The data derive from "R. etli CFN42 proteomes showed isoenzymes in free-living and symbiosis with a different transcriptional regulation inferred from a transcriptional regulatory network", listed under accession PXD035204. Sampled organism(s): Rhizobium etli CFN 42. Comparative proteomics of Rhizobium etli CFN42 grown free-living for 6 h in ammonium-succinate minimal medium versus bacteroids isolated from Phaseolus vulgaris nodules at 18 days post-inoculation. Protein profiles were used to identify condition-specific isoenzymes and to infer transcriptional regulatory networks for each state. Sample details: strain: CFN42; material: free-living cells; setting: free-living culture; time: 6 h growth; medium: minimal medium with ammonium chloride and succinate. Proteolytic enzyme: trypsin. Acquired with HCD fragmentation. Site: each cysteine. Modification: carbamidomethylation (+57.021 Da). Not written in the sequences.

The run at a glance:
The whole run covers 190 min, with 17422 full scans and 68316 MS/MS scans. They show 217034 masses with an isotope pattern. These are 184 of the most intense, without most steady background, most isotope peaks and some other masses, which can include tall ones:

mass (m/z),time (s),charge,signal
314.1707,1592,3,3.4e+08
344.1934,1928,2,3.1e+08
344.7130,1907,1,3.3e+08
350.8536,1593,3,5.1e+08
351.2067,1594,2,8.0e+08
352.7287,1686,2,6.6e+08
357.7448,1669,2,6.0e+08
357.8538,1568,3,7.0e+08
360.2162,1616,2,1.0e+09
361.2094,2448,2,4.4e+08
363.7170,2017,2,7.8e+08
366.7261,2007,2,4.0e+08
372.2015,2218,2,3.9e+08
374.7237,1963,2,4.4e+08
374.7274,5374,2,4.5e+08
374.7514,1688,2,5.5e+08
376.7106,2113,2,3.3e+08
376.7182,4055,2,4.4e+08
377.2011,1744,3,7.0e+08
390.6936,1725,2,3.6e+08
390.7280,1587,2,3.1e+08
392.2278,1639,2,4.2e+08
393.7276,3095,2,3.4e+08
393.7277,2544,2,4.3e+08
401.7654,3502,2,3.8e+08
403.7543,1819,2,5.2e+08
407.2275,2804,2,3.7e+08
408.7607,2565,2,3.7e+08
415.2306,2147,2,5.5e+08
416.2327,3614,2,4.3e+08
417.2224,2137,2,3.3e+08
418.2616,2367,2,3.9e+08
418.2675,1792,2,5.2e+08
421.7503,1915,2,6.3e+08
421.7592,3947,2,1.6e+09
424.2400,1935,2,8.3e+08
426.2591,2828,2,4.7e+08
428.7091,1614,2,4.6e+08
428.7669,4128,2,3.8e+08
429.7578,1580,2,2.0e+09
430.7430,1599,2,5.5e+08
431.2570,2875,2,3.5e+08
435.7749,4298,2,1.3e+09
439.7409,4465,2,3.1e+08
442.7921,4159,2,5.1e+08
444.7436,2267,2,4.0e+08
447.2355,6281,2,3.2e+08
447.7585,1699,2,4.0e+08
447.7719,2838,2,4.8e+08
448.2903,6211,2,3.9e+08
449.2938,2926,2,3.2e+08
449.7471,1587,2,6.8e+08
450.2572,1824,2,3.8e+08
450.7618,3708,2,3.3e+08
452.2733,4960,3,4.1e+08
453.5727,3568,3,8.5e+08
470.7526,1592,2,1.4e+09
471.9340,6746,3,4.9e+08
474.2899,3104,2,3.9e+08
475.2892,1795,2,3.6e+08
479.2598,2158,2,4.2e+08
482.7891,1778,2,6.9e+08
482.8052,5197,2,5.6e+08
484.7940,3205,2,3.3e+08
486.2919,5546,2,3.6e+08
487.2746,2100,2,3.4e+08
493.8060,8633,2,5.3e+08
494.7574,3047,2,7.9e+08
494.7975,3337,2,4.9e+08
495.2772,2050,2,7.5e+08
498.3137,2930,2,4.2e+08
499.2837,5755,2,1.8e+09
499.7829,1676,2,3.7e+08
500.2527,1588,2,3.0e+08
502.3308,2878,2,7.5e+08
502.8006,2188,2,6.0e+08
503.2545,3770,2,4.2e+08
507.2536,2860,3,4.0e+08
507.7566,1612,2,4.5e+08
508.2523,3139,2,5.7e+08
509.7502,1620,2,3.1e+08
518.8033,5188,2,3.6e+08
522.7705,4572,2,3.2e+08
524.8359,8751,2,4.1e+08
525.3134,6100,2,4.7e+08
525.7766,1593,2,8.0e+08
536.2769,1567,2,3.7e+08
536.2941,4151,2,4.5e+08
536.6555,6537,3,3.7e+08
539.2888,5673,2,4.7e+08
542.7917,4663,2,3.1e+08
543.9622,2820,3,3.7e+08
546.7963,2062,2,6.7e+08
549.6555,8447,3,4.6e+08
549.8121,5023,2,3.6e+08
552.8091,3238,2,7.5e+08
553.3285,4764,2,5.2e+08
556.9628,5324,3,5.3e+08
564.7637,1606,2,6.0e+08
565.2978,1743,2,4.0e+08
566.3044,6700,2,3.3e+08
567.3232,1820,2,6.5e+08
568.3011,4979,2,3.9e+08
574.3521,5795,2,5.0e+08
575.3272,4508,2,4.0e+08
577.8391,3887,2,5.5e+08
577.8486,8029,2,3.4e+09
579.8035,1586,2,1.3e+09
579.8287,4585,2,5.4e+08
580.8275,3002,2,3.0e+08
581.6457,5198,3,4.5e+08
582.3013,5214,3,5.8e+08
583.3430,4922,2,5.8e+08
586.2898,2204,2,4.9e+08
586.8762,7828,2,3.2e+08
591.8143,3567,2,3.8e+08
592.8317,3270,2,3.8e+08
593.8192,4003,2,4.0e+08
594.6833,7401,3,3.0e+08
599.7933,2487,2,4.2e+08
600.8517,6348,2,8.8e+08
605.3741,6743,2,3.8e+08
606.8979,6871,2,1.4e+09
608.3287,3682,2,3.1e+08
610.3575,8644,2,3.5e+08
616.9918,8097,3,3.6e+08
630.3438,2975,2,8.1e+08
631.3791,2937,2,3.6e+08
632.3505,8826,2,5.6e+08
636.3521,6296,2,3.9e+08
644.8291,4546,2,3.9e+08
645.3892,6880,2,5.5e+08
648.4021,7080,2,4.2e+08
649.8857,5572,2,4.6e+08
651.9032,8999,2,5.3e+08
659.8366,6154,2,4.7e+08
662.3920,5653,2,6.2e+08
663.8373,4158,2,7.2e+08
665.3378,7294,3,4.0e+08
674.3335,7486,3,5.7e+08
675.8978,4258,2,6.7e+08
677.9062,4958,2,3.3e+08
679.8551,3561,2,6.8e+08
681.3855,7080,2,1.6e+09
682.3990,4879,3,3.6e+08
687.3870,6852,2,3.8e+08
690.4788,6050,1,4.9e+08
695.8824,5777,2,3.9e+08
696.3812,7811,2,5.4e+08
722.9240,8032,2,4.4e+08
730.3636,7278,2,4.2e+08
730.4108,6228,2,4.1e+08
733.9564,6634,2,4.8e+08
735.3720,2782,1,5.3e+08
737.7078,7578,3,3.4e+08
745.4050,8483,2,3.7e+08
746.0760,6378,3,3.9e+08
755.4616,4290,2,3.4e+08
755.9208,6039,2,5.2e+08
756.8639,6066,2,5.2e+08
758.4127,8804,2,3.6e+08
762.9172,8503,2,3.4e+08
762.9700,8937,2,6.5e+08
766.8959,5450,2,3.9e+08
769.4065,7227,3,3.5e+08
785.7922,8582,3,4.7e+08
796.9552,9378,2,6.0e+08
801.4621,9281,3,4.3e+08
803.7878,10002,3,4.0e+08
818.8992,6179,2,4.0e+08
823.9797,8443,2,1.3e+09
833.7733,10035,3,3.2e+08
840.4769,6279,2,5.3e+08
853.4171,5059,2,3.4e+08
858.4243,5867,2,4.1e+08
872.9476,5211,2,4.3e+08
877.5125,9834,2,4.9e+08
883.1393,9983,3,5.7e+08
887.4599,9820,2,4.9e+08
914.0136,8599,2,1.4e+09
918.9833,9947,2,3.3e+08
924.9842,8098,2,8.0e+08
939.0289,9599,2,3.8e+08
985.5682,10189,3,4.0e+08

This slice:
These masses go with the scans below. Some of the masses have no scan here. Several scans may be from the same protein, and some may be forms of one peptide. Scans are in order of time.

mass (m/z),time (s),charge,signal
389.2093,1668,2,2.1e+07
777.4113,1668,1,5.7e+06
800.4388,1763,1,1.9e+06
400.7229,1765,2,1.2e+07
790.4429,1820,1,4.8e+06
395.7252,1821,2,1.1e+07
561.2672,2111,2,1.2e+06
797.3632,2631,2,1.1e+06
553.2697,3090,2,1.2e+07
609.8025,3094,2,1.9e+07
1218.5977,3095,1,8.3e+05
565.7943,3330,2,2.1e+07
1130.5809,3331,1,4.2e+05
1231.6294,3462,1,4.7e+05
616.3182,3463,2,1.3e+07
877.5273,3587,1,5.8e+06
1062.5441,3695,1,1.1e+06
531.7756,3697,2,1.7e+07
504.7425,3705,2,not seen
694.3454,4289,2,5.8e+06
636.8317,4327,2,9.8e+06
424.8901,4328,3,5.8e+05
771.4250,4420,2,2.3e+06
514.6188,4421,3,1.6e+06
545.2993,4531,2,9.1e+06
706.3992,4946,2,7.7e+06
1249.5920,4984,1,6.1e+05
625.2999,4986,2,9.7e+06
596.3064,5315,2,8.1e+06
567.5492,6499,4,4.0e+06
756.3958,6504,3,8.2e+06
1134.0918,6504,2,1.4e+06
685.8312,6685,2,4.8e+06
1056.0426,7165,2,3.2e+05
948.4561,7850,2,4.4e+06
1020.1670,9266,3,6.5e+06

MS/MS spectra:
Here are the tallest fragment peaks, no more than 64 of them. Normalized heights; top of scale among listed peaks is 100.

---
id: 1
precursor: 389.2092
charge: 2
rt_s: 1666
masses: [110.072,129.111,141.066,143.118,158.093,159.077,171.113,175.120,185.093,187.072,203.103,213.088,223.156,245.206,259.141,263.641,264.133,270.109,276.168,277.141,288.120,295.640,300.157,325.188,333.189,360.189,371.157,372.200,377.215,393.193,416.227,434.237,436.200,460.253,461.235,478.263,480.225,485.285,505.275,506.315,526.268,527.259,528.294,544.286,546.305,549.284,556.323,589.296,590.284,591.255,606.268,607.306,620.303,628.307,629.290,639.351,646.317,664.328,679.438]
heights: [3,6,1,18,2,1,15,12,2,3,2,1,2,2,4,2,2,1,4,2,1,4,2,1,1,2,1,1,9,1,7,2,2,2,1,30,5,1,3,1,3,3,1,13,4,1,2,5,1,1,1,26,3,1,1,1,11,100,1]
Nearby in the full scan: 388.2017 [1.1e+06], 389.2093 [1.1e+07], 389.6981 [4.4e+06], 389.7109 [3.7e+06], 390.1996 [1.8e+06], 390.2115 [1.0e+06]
Interpretation: LGETTTR [almost certain]
Fragment assignments:
ion	m/z
y1	175.120
y2	276.168
y3	377.215
y4	478.263
y5	607.306
y6	664.328
b2	171.113
b3	300.157
y1-17	158.093
y2-17	259.141
y3-17	360.189
y4-18	460.253
y4-17	461.235
y5-18	589.296
y5-17	590.284
y5-17^2	295.640
y6-18	646.317
a2	143.118
int. GE-28	159.077
int. TT-18	185.093
int. GE	187.072
int. TT	203.103
int. GET-18	270.109
int. GET	288.120

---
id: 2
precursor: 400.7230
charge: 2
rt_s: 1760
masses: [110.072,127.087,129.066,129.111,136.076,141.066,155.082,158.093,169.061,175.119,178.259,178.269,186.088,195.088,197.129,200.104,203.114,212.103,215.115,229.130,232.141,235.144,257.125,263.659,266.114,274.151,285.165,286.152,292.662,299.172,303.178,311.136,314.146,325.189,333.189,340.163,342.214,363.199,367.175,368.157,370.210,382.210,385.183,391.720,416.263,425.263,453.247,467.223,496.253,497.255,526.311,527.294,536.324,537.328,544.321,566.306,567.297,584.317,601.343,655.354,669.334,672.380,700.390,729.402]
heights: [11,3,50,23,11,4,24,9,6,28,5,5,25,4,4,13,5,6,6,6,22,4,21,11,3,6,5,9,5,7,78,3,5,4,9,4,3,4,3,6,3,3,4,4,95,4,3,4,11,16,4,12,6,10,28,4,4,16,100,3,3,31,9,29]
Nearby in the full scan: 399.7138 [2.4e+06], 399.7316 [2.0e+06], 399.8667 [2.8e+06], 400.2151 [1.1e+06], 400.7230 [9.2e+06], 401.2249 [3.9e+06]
Interpretation: AGAGQIAGR [almost certain]
Fragment assignments:
ion	m/z
y1	175.119
y2	232.141
y3	303.178
y4	416.263
y5	544.321
y6	601.343
y7	672.380
y8	729.402
b2	129.066
b3	200.104
b4	257.125
b5	385.183
y1-17	158.093
y2-17	215.115
y3-17	286.152
y5-17	527.294
y6-17	584.317
y6-17^2	292.662
y7-17	655.354
b5-18	367.175
b5-17	368.157
a4	229.130
p-18^2	391.720
int. GQ	186.088
int. GQI	299.172
int. GAGQ	314.146
int. AGQI	370.210

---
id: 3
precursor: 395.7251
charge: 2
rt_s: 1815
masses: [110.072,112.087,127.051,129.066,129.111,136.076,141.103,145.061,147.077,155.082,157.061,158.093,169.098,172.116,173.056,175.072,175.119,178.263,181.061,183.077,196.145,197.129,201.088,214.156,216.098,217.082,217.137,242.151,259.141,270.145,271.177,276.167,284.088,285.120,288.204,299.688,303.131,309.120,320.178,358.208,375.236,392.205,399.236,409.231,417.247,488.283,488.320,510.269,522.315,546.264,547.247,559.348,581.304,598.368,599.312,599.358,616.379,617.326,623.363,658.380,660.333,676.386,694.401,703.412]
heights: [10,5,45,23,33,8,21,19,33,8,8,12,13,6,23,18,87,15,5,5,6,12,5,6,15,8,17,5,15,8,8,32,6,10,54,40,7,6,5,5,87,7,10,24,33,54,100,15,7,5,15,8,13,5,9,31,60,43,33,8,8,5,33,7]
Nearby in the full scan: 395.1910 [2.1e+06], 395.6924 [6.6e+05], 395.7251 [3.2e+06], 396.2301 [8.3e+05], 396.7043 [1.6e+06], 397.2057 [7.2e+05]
Interpretation: SSQIVTR [almost certain]
Fragment assignments:
ion	m/z
y1	175.119
y2	276.167
y3	375.236
y4	488.320
y5	616.379
y6	703.412
b2	175.072
b3	303.131
y1-17	158.093
y2-17	259.141
y3-17	358.208
y5-18	598.368
y5-17	599.358
y5-18^2	299.688
b2-18	157.061
b3-18	285.120
a2	147.077
int. QI-28	214.156
int. SQ	216.098
int. QI	242.151
immonium R-17	112.087

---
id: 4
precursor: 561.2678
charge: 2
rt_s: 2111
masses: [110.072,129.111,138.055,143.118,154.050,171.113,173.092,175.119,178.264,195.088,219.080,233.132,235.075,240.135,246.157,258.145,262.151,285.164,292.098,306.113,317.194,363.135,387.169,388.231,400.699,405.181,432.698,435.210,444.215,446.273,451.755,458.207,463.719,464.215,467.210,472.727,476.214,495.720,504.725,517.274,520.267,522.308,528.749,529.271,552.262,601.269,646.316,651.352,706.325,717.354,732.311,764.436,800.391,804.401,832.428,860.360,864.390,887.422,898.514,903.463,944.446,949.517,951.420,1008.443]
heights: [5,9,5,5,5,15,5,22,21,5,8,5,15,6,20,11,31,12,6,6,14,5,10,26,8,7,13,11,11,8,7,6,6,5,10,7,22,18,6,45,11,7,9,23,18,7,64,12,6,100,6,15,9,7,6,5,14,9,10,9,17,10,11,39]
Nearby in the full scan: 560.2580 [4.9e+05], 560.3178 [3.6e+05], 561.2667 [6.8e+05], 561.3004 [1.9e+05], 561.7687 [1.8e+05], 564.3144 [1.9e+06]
Interpretation: LGSM[+15.9949]AEEAAAR [almost certain]
Fragment assignments:
ion	m/z
y1	175.119
y2	246.157
y3	317.194
y4	388.231
y5	517.274
y6	646.316
y7	717.354
y8	864.390
y8^2	432.698
y9	951.420
y10	1008.443
y10^2	504.725
b2	171.113
b3	258.145
b4	405.181
b5	476.214
y8-64	800.391
y8-64^2	400.699
y9-64	887.422
y9-18^2	467.210
y10-64	944.446
y10-64^2	472.727
y10-18^2	495.720
b3-18	240.135
b4-18	387.169
b5-18	458.207
a2	143.118
p-64^2	529.271
p-18^2	552.262
int. M[+15.9949]A	219.080
int. SM[+15.9949]	235.075
int. GSM[+15.9949]	292.098
int. SM[+15.9949]A	306.113
int. GSM[+15.9949]A	363.135

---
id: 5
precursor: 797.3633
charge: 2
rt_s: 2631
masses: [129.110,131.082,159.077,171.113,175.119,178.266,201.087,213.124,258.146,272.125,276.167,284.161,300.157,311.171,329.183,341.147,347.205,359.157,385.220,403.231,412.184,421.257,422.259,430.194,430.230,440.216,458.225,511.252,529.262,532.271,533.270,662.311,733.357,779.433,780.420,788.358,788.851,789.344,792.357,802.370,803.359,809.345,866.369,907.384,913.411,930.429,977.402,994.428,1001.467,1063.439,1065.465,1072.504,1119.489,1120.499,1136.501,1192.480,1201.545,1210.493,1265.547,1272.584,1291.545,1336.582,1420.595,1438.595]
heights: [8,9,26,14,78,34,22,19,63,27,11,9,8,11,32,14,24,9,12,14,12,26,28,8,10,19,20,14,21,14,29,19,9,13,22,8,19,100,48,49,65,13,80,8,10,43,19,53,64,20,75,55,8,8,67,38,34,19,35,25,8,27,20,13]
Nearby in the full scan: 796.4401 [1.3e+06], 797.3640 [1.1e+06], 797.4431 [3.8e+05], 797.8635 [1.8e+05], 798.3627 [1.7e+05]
Interpretation: SAVAEAAQGM[+15.9949]EGEATR [almost certain]
Fragment assignments:
ion	m/z
y1	175.119
y2	276.167
y3	347.205
y5	533.270
y6	662.311
y7	809.345
y8	866.369
y9	994.428
y10	1065.465
y11	1136.501
y12	1265.547
y13	1336.582
b2	159.077
b3	258.146
b4	329.183
b5	458.225
b6	529.262
y8-64	802.370
y9-64	930.429
y9-17	977.402
y10-64	1001.467
y11-64	1072.504
y12-64	1201.545
y13-64	1272.584
b4-18	311.171
b5-18	440.216
b6-18	511.252
a2	131.082
a5	430.230
p-18^2	788.358
p-17^2	788.851
int. AV	171.113
int. AE	201.087
int. AEA	272.125
int. VAE	300.157
int. GEAT	359.157
Further peaks fit a co-eluting peptide: RVESSEDMEEVER/2 at m/z 797.86, with b3 385.220, y3 403.231, y4 532.271, y6 792.357, b7 803.359, y7 907.384, b9 1063.439, b10 1192.480, y10 1210.493, b11 1291.545, b12 1420.595, y12 1438.595

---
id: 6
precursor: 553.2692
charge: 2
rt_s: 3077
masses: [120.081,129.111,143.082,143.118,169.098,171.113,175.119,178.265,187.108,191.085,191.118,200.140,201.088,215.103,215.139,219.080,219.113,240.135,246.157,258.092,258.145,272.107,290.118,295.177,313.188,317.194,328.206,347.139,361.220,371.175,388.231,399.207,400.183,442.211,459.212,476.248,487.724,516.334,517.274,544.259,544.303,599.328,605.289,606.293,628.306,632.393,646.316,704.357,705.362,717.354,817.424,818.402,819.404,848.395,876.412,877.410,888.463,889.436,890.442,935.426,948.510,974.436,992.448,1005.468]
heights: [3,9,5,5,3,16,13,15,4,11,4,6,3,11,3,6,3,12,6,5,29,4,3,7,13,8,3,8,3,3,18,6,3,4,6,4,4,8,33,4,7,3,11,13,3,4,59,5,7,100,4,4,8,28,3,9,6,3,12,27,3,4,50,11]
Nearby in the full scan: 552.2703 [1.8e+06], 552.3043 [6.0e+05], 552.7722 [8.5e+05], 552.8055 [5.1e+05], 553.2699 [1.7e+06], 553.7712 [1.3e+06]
Relative to scan 4, this peptide measures about 16.00 Da lighter. Shared peaks include scan 4's b3, y1, y2, y3, y4, y5, y6 and y7. Shifted by that mass: scan 4's y8 to 848.395, y9 to 935.426, y10 to 992.448.
Interpretation: LGSMAEEAAAR [almost certain]
Fragment assignments:
ion	m/z
y1	175.119
y2	246.157
y3	317.194
y4	388.231
y5	517.274
y6	646.316
y7	717.354
y8	848.395
y9	935.426
y10	992.448
b2	171.113
b3	258.145
y6-18	628.306
y9-18^2	459.212
y10-18	974.436
y10-18^2	487.724
b3-18	240.135
b4-18	371.175
b5-18	442.211
a2	143.118
p-18^2	544.259
int. AA	143.082
int. SM-28	191.085
int. AE	201.088
int. SM	219.080
int. SMA-18	272.107
int. SMA	290.118
int. GSMA	347.139

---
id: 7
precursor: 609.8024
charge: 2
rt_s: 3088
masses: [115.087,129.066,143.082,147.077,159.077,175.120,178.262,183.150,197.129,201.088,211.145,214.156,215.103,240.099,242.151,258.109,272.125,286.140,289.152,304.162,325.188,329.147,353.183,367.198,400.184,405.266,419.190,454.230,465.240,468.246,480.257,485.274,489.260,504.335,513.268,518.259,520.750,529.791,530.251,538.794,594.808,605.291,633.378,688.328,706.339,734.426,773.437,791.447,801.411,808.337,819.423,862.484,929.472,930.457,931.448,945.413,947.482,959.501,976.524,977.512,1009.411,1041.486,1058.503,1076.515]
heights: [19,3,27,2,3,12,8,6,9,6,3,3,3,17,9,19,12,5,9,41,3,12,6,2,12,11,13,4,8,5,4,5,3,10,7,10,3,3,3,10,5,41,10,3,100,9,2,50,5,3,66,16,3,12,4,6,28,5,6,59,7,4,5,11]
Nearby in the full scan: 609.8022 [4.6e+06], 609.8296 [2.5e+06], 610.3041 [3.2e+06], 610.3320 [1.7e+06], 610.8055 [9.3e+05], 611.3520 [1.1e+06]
Interpretation: AAEQLTSVDER [almost certain]
Fragment assignments:
ion	m/z
y1	175.120
y2	304.162
y3	419.190
y4	518.259
y5	605.291
y6	706.339
y7	819.423
y8	947.482
b2	143.082
b3	272.125
b4	400.184
b5	513.268
y6-18	688.328
y7-18	801.411
y8-18	929.472
y8-17	930.457
y8-18^2	465.240
y9-17^2	530.251
a2	115.087
a5	485.274
int. AE	201.088
int. QL-28	214.156
int. VD	215.103
int. EQ-18	240.099
int. QL	242.151
int. EQ	258.109
int. AEQ	329.147

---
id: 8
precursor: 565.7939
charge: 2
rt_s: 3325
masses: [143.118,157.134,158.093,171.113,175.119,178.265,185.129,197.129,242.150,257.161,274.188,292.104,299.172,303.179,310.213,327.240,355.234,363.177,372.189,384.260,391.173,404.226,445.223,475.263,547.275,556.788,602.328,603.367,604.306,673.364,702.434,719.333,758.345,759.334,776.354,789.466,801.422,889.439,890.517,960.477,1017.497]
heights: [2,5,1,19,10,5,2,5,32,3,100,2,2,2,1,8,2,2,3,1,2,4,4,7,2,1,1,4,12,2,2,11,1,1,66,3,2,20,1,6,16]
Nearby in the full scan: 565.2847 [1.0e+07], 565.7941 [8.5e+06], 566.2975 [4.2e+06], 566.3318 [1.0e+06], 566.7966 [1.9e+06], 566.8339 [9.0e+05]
Interpretation: LGALGDEATQR [almost certain]
Fragment assignments:
ion	m/z
y1	175.119
y2	303.179
y3	404.226
y4	475.263
y5	604.306
y6	719.333
y7	776.354
y8	889.439
y8^2	445.223
y9	960.477
y10	1017.497
b2	171.113
b3	242.150
b4	355.234
y1-17	158.093
y7-18	758.345
y7-17	759.334
a2	143.118
a4	327.240
p-18^2	556.788
int. AL-28	157.134
int. AL	185.129
int. GALG	299.172

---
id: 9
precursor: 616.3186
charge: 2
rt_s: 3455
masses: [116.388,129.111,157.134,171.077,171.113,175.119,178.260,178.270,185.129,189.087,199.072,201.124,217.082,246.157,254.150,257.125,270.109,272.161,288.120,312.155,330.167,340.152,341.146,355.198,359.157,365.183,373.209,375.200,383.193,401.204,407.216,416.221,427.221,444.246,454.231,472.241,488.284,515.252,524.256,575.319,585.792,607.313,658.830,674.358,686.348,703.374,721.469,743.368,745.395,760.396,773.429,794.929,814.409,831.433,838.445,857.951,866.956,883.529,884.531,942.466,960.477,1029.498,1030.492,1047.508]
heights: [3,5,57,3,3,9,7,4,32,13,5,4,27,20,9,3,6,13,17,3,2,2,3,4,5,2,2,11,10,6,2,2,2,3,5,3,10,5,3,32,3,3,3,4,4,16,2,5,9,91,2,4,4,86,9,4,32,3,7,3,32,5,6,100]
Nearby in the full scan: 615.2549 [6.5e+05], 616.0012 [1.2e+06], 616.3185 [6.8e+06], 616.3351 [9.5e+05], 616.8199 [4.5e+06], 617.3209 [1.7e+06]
Interpretation: ALSEAGQSLEAR [almost certain]
Fragment assignments:
ion	m/z
y1	175.119
y2	246.157
y3	375.200
y4	488.284
y5	575.319
y6	703.374
y7	760.396
y8	831.433
y8^2	416.221
y9	960.477
y10	1047.508
y10^2	524.256
b2	185.129
b3	272.161
b4	401.204
b5	472.241
y6-17	686.348
y7-17	743.368
y8-17	814.409
y8-18^2	407.216
y9-18	942.466
y10-18	1029.498
y10-17	1030.492
y10-18^2	515.252
b3-18	254.150
b4-18	383.193
b5-18	454.231
a2	157.134
a4	373.209
a5	444.246
p-18^2	607.313
int. SE-28	189.087
int. SE-18	199.072
int. LS	201.124
int. SE	217.082
int. AGQ	257.125
int. SEA-18	270.109
int. SEA	288.120
int. LSE-18	312.155
int. LSE	330.167

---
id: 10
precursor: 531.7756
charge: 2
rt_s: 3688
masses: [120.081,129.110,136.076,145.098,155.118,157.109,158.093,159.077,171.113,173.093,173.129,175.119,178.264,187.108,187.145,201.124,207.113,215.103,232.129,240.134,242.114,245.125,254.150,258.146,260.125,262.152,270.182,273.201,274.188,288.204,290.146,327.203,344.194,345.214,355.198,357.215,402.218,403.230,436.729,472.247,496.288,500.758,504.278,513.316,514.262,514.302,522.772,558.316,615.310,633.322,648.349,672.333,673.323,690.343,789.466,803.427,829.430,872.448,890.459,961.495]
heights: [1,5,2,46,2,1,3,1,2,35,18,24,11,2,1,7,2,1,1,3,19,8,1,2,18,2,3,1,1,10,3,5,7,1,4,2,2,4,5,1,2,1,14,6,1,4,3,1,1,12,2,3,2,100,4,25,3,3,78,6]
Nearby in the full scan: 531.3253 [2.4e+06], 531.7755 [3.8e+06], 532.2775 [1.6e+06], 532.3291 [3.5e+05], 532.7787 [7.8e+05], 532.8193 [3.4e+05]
Interpretation: TASLGETLDR [almost certain]
Fragment assignments:
ion	m/z
y1	175.119
y2	290.146
y3	403.230
y4	504.278
y5	633.322
y6	690.343
y7	803.427
y7^2	402.218
y8	890.459
y9	961.495
b2	173.093
b3	260.125
y1-18	157.109
y1-17	158.093
y5-18	615.310
y6-18	672.333
y8-18	872.448
y8-18^2	436.729
y9-18^2	472.247
b3-18	242.114
b4-18	355.198
a2	145.098
a3	232.129
p-18^2	522.772
int. AS	159.077
int. LG	171.113
int. SL-28	173.129
int. SL	201.124
int. SLG-18	240.134
int. SLG	258.146

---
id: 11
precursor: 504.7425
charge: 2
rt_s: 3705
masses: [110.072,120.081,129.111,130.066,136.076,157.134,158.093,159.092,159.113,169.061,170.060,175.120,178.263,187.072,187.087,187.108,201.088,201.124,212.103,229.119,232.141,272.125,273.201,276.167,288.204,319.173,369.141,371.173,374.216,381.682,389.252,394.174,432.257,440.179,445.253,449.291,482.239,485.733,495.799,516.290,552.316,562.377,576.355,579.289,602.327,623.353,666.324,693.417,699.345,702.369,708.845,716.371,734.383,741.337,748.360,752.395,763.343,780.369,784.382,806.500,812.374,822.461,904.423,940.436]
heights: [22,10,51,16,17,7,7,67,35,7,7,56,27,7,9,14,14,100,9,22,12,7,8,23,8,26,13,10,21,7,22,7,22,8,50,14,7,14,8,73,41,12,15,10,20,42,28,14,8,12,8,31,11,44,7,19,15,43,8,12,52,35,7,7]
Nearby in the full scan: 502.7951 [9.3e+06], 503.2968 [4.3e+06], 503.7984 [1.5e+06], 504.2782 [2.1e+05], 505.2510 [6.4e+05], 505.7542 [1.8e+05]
Interpretation: DLNSM[+15.9949]LSGR [almost certain]
Fragment assignments:
ion	m/z
y1	175.120
y2	232.141
y3	319.173
y4	432.257
y5	579.289
y6	666.324
y7	780.369
b2	229.119
y1-17	158.093
y6-64	602.327
y7-64	716.371
y7-17	763.343
y7-18^2	381.682
a2	201.124

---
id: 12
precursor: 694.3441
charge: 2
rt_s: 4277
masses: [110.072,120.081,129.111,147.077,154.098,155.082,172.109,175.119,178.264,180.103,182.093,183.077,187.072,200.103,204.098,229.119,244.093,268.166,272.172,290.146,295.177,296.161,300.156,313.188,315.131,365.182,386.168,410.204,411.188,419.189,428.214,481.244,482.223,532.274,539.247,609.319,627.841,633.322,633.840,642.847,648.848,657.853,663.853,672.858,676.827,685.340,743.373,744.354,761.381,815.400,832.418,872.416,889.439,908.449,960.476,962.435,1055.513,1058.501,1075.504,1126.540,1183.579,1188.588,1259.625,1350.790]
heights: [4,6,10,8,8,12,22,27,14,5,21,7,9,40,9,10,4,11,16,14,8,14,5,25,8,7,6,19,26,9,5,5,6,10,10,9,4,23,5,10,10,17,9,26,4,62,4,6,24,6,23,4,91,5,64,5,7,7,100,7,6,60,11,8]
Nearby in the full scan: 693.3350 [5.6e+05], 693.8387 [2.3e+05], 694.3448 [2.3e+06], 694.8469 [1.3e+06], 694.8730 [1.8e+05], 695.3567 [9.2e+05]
Interpretation: QAIDAGAQTLEDR [almost certain]
Fragment assignments:
ion	m/z
y1	175.119
y2	290.146
y3	419.189
y4	532.274
y5	633.322
y6	761.381
y7	832.418
y8	889.439
y9	960.476
y10	1075.504
y11	1188.588
y12	1259.625
b2	200.103
b3	313.188
b4	428.214
y6-18	743.373
y6-17	744.354
y8-17	872.416
b2-18	182.093
b2-17	183.077
b3-18	295.177
b3-17	296.161
b4-18	410.204
b4-17	411.188
b5-18	481.244
b5-17	482.223
b6-17	539.247
a2	172.109
p-18^2	685.340
int. DA	187.072
int. ID	229.119
int. DAG	244.093
int. AID	300.156
int. DAGA	315.131

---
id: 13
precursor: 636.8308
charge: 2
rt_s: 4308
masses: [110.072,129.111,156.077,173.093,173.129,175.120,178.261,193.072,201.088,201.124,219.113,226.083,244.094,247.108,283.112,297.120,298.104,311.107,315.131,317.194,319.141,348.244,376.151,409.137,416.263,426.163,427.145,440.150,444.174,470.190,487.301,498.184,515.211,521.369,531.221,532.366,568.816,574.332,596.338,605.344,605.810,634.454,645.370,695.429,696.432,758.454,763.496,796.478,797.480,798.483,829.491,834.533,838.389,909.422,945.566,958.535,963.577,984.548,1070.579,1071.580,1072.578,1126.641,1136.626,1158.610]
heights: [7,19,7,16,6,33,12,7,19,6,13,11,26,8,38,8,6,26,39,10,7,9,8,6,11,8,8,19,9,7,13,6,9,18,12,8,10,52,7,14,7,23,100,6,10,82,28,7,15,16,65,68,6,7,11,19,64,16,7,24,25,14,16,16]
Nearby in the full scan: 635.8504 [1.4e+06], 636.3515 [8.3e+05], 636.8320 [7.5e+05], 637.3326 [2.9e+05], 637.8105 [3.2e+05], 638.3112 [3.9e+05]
Interpretation: AENEALASAVAAR [almost certain]
Fragment assignments:
ion	m/z
y1	175.120
y3	317.194
y4	416.263
y5	487.301
y6	574.332
y7	645.370
y8	758.454
y9	829.491
y10	958.535
y11	1072.578
b2	201.088
b3	315.131
b4	444.174
b5	515.211
b3-18	297.120
b3-17	298.104
b4-18	426.163
b4-17	427.145
b5-17	498.184
a2	173.093
int. EN-18	226.083
int. EN	244.094

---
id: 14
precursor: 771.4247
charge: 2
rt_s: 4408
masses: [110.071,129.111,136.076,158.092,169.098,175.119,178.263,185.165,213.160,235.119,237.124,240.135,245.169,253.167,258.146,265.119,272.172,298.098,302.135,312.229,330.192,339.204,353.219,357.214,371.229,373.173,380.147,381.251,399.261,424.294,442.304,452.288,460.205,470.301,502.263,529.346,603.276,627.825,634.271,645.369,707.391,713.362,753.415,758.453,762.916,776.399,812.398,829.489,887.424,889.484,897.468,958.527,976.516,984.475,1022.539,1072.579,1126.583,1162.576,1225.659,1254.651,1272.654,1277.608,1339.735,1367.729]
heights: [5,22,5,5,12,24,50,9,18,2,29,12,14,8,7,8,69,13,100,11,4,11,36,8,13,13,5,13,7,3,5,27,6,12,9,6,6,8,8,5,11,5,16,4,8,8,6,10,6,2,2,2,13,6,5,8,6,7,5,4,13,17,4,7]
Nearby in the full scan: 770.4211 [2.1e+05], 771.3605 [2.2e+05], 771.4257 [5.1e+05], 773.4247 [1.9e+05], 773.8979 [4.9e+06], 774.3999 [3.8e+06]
Compared with scan 13, this peptide measures about 269.19 Da heavier. Recurring here: that scan's y1, y7, y8, y9, y10 and y11. Shifted by that mass: scan 13's b4 to 713.362 (b6 here).
Interpretation: LRAENEALASAVAAR [almost certain]
Fragment assignments:
ion	m/z
y1	175.119
y7	645.369
y8	758.453
y9	829.489
y10	958.527
y11	1072.579
y13	1272.654
b6	713.362
b8	897.468
b11	1126.583
b12	1225.659
b14	1367.729
y1-17	158.092
y13-18	1254.651
y13-18^2	627.825
b2-17	253.167
a14	1339.735
p-17^2	762.916

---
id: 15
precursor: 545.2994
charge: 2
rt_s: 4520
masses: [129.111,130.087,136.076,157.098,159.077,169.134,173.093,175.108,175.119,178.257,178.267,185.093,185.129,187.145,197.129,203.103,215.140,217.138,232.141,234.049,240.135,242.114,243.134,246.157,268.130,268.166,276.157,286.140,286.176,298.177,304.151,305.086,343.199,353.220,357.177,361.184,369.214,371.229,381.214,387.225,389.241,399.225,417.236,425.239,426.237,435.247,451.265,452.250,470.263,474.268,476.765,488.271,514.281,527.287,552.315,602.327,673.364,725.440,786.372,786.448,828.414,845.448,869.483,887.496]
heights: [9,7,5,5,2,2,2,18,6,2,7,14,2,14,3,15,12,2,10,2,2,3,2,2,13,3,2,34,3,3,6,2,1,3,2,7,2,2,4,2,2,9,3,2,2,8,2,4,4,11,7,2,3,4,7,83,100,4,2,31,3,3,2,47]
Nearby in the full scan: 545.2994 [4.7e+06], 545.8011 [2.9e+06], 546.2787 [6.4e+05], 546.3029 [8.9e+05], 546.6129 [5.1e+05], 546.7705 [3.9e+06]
Interpretation: TTTLAGAIEGR [almost certain]
Fragment assignments:
ion	m/z
y1	175.119
y2	232.141
y3	361.184
y4	474.268
y6	602.327
y7	673.364
y8	786.448
y9	887.496
b2	203.103
b3	304.151
b4	417.236
b5	488.271
y9-18	869.483
y9-18^2	435.247
b2-18	185.093
b3-18	286.140
b4-18	399.225
b5-18	470.263
b6-18	527.287
a2	175.108
a3	276.157
a4	389.241
int. LA	185.129
int. TL-28	187.145
int. TL-18	197.129
int. TL	215.140
int. IE	243.134
int. TLA-18	268.166
int. TLA	286.176
int. TLAG	343.199
int. TTLA	387.225

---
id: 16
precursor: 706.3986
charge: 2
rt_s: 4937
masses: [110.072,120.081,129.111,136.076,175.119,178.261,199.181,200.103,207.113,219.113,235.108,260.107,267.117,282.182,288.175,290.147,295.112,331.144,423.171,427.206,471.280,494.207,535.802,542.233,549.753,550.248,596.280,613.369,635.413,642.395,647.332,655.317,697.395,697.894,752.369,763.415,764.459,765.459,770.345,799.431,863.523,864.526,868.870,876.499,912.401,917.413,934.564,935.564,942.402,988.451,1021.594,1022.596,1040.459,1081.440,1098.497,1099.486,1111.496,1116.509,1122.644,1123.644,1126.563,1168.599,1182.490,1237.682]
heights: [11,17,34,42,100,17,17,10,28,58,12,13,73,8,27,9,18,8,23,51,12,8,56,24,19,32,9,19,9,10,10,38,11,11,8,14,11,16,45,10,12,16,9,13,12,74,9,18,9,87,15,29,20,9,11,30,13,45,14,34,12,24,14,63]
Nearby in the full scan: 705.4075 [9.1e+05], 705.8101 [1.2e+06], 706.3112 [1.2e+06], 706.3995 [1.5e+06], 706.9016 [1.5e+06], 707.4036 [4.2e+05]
Interpretation: ILDETARPIIDR [more likely than not]
Fragment assignments:
ion	m/z
y1	175.119
y2	290.147
y5	613.369
y8^2	471.280
y9^2	535.802
b7	799.431
b10	1122.644
b11	1237.682
y10-17	1168.599
a2	199.181
p-18^2	697.395
p-18^2 iso1	697.894
Further peaks fit a co-eluting peptide: YMQAFDIDHDR/2 at m/z 705.81, with b2 295.112, b3 423.171, y3 427.206, b4 494.207, y4 542.233, y5 655.317, y6 770.345, y7 917.413, y8 988.451, y9 1116.509

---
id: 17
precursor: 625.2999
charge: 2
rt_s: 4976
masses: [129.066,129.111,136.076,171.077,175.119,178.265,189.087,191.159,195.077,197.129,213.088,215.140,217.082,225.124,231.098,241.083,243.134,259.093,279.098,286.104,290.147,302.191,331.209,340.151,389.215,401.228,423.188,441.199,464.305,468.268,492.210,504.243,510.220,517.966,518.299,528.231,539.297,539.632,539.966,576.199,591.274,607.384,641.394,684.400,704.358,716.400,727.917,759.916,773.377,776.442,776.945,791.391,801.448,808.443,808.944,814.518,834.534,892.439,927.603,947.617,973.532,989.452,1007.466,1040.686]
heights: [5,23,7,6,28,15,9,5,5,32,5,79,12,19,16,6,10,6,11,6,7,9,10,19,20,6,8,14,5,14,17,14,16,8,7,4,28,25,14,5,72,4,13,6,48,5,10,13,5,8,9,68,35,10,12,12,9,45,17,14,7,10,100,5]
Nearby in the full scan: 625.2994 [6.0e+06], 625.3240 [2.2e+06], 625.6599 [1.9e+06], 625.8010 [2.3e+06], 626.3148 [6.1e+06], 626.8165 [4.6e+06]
Interpretation: EIDTSLSDVDR [almost certain]
Fragment assignments:
ion	m/z
y1	175.119
y2	290.147
y3	389.215
y4	504.243
y5	591.274
y6	704.358
y7	791.391
y8	892.439
y9	1007.466
b2	243.134
y7-18	773.377
y9-18	989.452
b2-18	225.124
b3-18	340.151
b4-18	441.199
b5-18	528.231
a2	215.140
int. TS-18	171.077
int. TS	189.087
int. DT	217.082

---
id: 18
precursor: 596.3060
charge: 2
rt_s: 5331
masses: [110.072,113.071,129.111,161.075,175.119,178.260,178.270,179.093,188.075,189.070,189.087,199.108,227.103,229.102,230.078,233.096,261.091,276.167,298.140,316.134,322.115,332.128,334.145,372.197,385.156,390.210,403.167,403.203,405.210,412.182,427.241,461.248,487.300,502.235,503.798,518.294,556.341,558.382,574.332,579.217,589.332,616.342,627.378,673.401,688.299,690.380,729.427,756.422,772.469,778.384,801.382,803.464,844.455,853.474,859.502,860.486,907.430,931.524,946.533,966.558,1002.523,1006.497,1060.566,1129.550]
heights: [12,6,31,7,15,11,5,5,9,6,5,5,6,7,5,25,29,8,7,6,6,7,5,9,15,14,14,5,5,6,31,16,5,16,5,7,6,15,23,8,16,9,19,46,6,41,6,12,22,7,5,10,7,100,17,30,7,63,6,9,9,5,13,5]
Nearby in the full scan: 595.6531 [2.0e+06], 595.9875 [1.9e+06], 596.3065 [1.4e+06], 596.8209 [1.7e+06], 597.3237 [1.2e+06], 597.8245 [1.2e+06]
Interpretation: MEAGLTAIETR [almost certain]
Fragment assignments:
ion	m/z
y1	175.119
y2	276.167
y3	405.210
y4	518.294
y5	589.332
y6	690.380
y7	803.464
y8	860.486
y9	931.524
y10	1060.566
b2	261.091
b3	332.128
b5	502.235
a2	233.096

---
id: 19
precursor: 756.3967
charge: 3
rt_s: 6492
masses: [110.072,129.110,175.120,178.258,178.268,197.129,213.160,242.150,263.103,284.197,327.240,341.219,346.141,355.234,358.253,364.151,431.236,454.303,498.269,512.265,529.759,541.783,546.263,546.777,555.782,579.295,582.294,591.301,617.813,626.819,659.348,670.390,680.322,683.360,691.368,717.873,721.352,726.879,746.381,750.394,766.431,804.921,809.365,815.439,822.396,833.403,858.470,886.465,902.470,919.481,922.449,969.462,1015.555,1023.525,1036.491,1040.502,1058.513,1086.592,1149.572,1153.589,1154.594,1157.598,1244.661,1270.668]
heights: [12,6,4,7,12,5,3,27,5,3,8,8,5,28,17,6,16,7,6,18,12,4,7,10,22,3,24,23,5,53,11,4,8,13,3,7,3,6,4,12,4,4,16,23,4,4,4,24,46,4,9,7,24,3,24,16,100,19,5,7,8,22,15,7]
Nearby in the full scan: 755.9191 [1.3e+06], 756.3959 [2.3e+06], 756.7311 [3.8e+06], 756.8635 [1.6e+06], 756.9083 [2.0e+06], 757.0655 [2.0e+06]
Interpretation: RLESALSEHSAALSGVLDAGGAR [almost certain]
Fragment assignments:
ion	m/z
y1	175.120
y5	431.236
y6	546.263
y7	659.348
y9	815.439
y10	902.470
y11	1015.555
y12	1086.592
y14	1244.661
y15^2	691.368
b6	670.390
b8	886.465
b9	1023.525
b9^2	512.265
b10^2	555.782
b11^2	591.301
b12^2	626.819
b13^2	683.360
b14^2	726.879
b16^2	804.921
b10-18^2	546.777
b11-18^2	582.294
b12-18^2	617.813
b14-18^2	717.873
b15-18^2	746.381
a8	858.470
p-18^3	750.394
int. VL	213.160
immonium H	110.072
Further peaks fit a co-eluting peptide: AAVIVPQTLDEAER/2 at m/z 756.40, with b3 242.150, b4 355.234, b5 454.303, y7 833.403, y9 1058.513, y11 1270.668

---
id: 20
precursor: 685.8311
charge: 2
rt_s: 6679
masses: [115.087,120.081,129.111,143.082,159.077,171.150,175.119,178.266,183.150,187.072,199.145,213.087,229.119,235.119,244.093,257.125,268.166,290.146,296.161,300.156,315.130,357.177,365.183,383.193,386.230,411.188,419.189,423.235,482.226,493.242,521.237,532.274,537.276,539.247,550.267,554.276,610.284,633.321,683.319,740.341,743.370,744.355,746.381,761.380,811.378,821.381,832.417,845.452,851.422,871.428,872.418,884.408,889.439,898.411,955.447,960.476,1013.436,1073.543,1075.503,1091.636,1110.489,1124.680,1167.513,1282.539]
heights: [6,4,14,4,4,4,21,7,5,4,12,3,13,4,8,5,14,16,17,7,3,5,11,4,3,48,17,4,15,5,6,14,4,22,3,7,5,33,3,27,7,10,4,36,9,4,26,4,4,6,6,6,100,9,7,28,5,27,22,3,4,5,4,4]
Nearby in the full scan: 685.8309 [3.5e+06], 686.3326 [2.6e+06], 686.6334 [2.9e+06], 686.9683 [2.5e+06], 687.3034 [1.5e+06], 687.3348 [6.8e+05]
Compared with scan 12, the neutral mass is about 17.03 Da lighter. Shared peaks include scan 12's y3, y4, y5, y6, y7, y8, y9 and y10. Moved by the same mass: that scan's b3 to 296.161, b4 to 411.188.
Interpretation: [-17.0265]-QAIDAGAQTLEDR [almost certain]
Fragment assignments:
ion	m/z
y1	175.119
y2	290.146
y3	419.189
y4	532.274
y5	633.321
y6	761.380
y7	832.417
y8	889.439
y9	960.476
y10	1075.503
b3	296.161
b4	411.188
b5	482.226
b6	539.247
b7	610.284
y6-18	743.370
y6-17	744.355
y8-18	871.428
y8-17	872.418
b6-18	521.237
b9-18	821.381
a3	268.166
a4	383.193
int. DA-28	159.077
int. DA	187.072
int. ID	229.119
int. DAG	244.093
int. GAQ	257.125
int. AID	300.156
int. DAGA	315.130
int. IDAG	357.177

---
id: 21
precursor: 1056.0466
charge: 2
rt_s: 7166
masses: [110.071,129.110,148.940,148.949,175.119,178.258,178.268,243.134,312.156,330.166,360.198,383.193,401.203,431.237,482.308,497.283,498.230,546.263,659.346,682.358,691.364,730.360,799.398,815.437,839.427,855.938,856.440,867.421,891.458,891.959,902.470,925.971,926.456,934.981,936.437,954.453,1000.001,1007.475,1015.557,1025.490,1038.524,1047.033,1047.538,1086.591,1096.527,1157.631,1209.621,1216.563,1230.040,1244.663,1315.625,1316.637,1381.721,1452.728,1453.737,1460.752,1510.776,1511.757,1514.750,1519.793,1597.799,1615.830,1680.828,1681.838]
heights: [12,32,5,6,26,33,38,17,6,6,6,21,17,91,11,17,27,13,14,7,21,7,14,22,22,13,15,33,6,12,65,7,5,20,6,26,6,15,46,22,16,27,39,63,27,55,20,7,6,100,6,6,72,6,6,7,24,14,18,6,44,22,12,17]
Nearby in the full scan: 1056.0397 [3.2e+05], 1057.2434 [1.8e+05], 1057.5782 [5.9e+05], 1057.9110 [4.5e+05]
Against scan 19, this peptide measures about 156.09 Da lighter. The peaks in common include that scan's y6, y7, y9, y10, y11, y12, y14 and y15^2. Shifted by that mass: that scan's b8 to 730.360 (b7 here), b9 to 867.421 (b8 here).
Interpretation: LESALSEHSAALSGVLDAGGAR [almost certain]
Fragment assignments:
ion	m/z
y1	175.119
y4	360.198
y5	431.237
y6	546.263
y7	659.346
y9	815.437
y10	902.470
y11	1015.557
y12	1086.591
y13	1157.631
y14	1244.663
y15	1381.721
y15^2	691.364
y16	1510.776
y17	1597.799
y17^2	799.398
y18^2	855.938
y19^2	891.458
y20^2	934.981
b2	243.134
b3	330.166
b4	401.203
b7	730.360
b8	867.421
b9	954.453
b10	1025.490
b11	1096.527
b12	1209.621
b15	1452.728
b17	1680.828
y15-18^2	682.358
y20-18^2	925.971
y20-17^2	926.456
b3-18	312.156
b4-18	383.193
b9-18	936.437
b10-18	1007.475
a8	839.427
p-18^2	1047.033
p-17^2	1047.538
immonium H	110.071
y18^2 iso1	856.440
y19^2 iso1	891.959
b15 iso1	1453.737
b17 iso1	1681.838

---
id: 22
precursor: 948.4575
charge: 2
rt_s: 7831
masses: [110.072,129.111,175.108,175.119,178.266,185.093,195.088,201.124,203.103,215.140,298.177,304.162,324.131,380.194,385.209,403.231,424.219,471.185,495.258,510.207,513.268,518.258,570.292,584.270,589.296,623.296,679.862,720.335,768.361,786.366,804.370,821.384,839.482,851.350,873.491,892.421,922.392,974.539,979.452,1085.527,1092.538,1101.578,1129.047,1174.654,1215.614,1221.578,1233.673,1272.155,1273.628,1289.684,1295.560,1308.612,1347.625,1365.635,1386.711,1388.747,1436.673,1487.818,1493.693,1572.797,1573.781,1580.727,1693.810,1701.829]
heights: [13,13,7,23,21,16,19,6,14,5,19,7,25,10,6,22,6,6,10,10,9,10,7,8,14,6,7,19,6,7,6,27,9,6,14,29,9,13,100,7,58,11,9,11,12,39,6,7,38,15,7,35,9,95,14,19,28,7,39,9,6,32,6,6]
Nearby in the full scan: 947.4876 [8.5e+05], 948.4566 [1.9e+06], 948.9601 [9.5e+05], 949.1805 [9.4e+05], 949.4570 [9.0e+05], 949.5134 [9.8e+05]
Interpretation: TTLSGAGSEISATMADVER [almost certain]
Fragment assignments:
ion	m/z
y1	175.119
y2	304.162
y3	403.231
y4	518.258
y5	589.296
y6	720.335
y7	821.384
y8	892.421
y9	979.452
y10	1092.538
y11	1221.578
y12	1308.612
y13	1365.635
y14	1436.673
y16	1580.727
y17	1693.810
b2	203.103
b9	804.370
b16	1493.693
y13-18	1347.625
b2-18	185.093
b3-18	298.177
b4-18	385.209
b6-18	513.268
b7-18	570.292
b9-18	786.366
a2	175.108
int. LS	201.124
int. TL	215.140

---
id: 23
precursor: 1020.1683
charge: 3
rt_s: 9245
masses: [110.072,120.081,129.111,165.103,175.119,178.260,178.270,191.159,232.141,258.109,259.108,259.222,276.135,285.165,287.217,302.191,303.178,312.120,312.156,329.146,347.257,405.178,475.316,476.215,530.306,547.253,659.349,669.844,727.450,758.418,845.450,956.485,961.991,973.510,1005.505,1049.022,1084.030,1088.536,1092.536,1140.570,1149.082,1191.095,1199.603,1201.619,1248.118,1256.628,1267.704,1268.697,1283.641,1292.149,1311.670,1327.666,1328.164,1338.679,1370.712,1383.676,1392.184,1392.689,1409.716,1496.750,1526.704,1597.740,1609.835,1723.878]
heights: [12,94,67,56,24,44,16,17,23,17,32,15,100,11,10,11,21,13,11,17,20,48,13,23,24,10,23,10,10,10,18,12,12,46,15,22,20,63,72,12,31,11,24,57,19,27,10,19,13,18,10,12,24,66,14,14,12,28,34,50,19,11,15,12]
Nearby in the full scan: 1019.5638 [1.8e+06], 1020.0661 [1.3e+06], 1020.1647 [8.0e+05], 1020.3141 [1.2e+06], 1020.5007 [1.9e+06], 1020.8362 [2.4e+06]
Interpretation: FQEAANTISSSAQNLSAHLDQSVENLAGR [almost certain]
Fragment assignments:
ion	m/z
y1	175.119
y2	232.141
y3	303.178
y5	530.306
y6	659.349
y7	758.418
y8	845.450
y9	973.510
y10	1088.536
y11	1201.619
y12	1338.679
y12^2	669.844
y13	1409.716
y14	1496.750
y15	1609.835
y16	1723.878
y18^2	961.991
y19^2	1005.505
y20^2	1049.022
y21^2	1092.536
y22^2	1149.082
y23^2	1199.603
y24^2	1256.628
y25^2	1292.149
y26^2	1327.666
y27^2	1392.184
b2	276.135
b3	405.178
b4	476.215
b5	547.253
y9-17	956.485
y13-17	1392.689
y21-17^2	1084.030
y22-17^2	1140.570
y23-17^2	1191.095
y24-17^2	1248.118
y25-17^2	1283.641
y27-17^2	1383.676
b2-17	259.108
int. QE	258.109
int. QEA	329.146
immonium H	110.072
immonium F	120.081
y26^2 iso1	1328.164

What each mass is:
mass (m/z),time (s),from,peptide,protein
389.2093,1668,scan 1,LGETTTR,Hypothetical conserved protein (Q2K7R6)
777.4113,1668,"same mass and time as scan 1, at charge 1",LGETTTR,Hypothetical conserved protein (Q2K7R6)
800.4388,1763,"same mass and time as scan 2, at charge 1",AGAGQIAGR,Hypothetical conserved protein (Q2K7R6)
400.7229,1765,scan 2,AGAGQIAGR,Hypothetical conserved protein (Q2K7R6)
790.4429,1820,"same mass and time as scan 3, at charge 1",SSQIVTR,Hypothetical conserved protein (Q2K7R6)
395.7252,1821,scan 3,SSQIVTR,Hypothetical conserved protein (Q2K7R6)
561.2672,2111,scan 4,LGSM[+15.9949]AEEAAAR,Hypothetical conserved protein (Q2K7R6)
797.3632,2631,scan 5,SAVAEAAQGM[+15.9949]EGEATR,Hypothetical conserved protein (Q2K7R6)
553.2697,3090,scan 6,LGSMAEEAAAR,Hypothetical conserved protein (Q2K7R6)
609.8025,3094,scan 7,AAEQLTSVDER,Hypothetical conserved protein (Q2K7R6)
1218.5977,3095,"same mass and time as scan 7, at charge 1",AAEQLTSVDER,Hypothetical conserved protein (Q2K7R6)
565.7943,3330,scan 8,LGALGDEATQR,Hypothetical conserved protein (Q2K7R6)
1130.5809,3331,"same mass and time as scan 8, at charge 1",LGALGDEATQR,Hypothetical conserved protein (Q2K7R6)
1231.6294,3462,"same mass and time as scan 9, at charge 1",ALSEAGQSLEAR,Hypothetical conserved protein (Q2K7R6)
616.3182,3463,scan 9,ALSEAGQSLEAR,Hypothetical conserved protein (Q2K7R6)
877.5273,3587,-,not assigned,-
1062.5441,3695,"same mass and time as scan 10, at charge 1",TASLGETLDR,Hypothetical conserved protein (Q2K7R6)
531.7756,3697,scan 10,TASLGETLDR,Hypothetical conserved protein (Q2K7R6)
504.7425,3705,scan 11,DLNSM[+15.9949]LSGR,Hypothetical conserved protein (Q2K7R6)
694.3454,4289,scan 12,QAIDAGAQTLEDR,Hypothetical conserved protein (Q2K7R6)
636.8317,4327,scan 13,AENEALASAVAAR,Hypothetical conserved protein (Q2K7R6)
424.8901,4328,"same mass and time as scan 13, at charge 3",AENEALASAVAAR,Hypothetical conserved protein (Q2K7R6)
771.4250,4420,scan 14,LRAENEALASAVAAR,Hypothetical conserved protein (Q2K7R6)
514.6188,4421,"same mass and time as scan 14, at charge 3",LRAENEALASAVAAR,Hypothetical conserved protein (Q2K7R6)
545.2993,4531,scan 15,TTTLAGAIEGR,Hypothetical conserved protein (Q2K7R6)
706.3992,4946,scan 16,ILDETARPIIDR (uncertain),"Hypothetical conserved protein (Q2K7R6), if the peptide is right"
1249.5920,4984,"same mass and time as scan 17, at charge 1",EIDTSLSDVDR,Hypothetical conserved protein (Q2K7R6)
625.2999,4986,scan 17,EIDTSLSDVDR,Hypothetical conserved protein (Q2K7R6)
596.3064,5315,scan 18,MEAGLTAIETR,Hypothetical conserved protein (Q2K7R6)
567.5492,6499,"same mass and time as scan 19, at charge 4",RLESALSEHSAALSGVLDAGGAR,Hypothetical conserved protein (Q2K7R6)
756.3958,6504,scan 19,RLESALSEHSAALSGVLDAGGAR,Hypothetical conserved protein (Q2K7R6)
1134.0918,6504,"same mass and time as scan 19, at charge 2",RLESALSEHSAALSGVLDAGGAR,Hypothetical conserved protein (Q2K7R6)
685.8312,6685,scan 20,[-17.0265]-QAIDAGAQTLEDR,Hypothetical conserved protein (Q2K7R6)
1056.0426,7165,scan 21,LESALSEHSAALSGVLDAGGAR,Hypothetical conserved protein (Q2K7R6)
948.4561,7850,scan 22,TTLSGAGSEISATMADVER,Hypothetical conserved protein (Q2K7R6)
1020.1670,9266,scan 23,FQEAANTISSSAQNLSAHLDQSVENLAGR,Hypothetical conserved protein (Q2K7R6)

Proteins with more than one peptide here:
- Scans 1, 2, 3, 4, 5, 6, 7, 8, 9, 10, 11, 12, 13, 14, 15, 17, 18, 19, 20, 21, 22 and 23: 20 peptides of Hypothetical conserved protein (RHE_CH02340, Q2K7R6). These scans cover residues 1168-1190, 1213-1223, 1292-1304, 1307-1344, 1352-1362, 1392-1402, 1433-1453, 1493-1508, 1539-1545, 1592-1603, 1609-1627, 1646-1656, 1675-1683, 1724-1738 and 1778-1795 of its 2324 residues. Scan 16 may belong here too.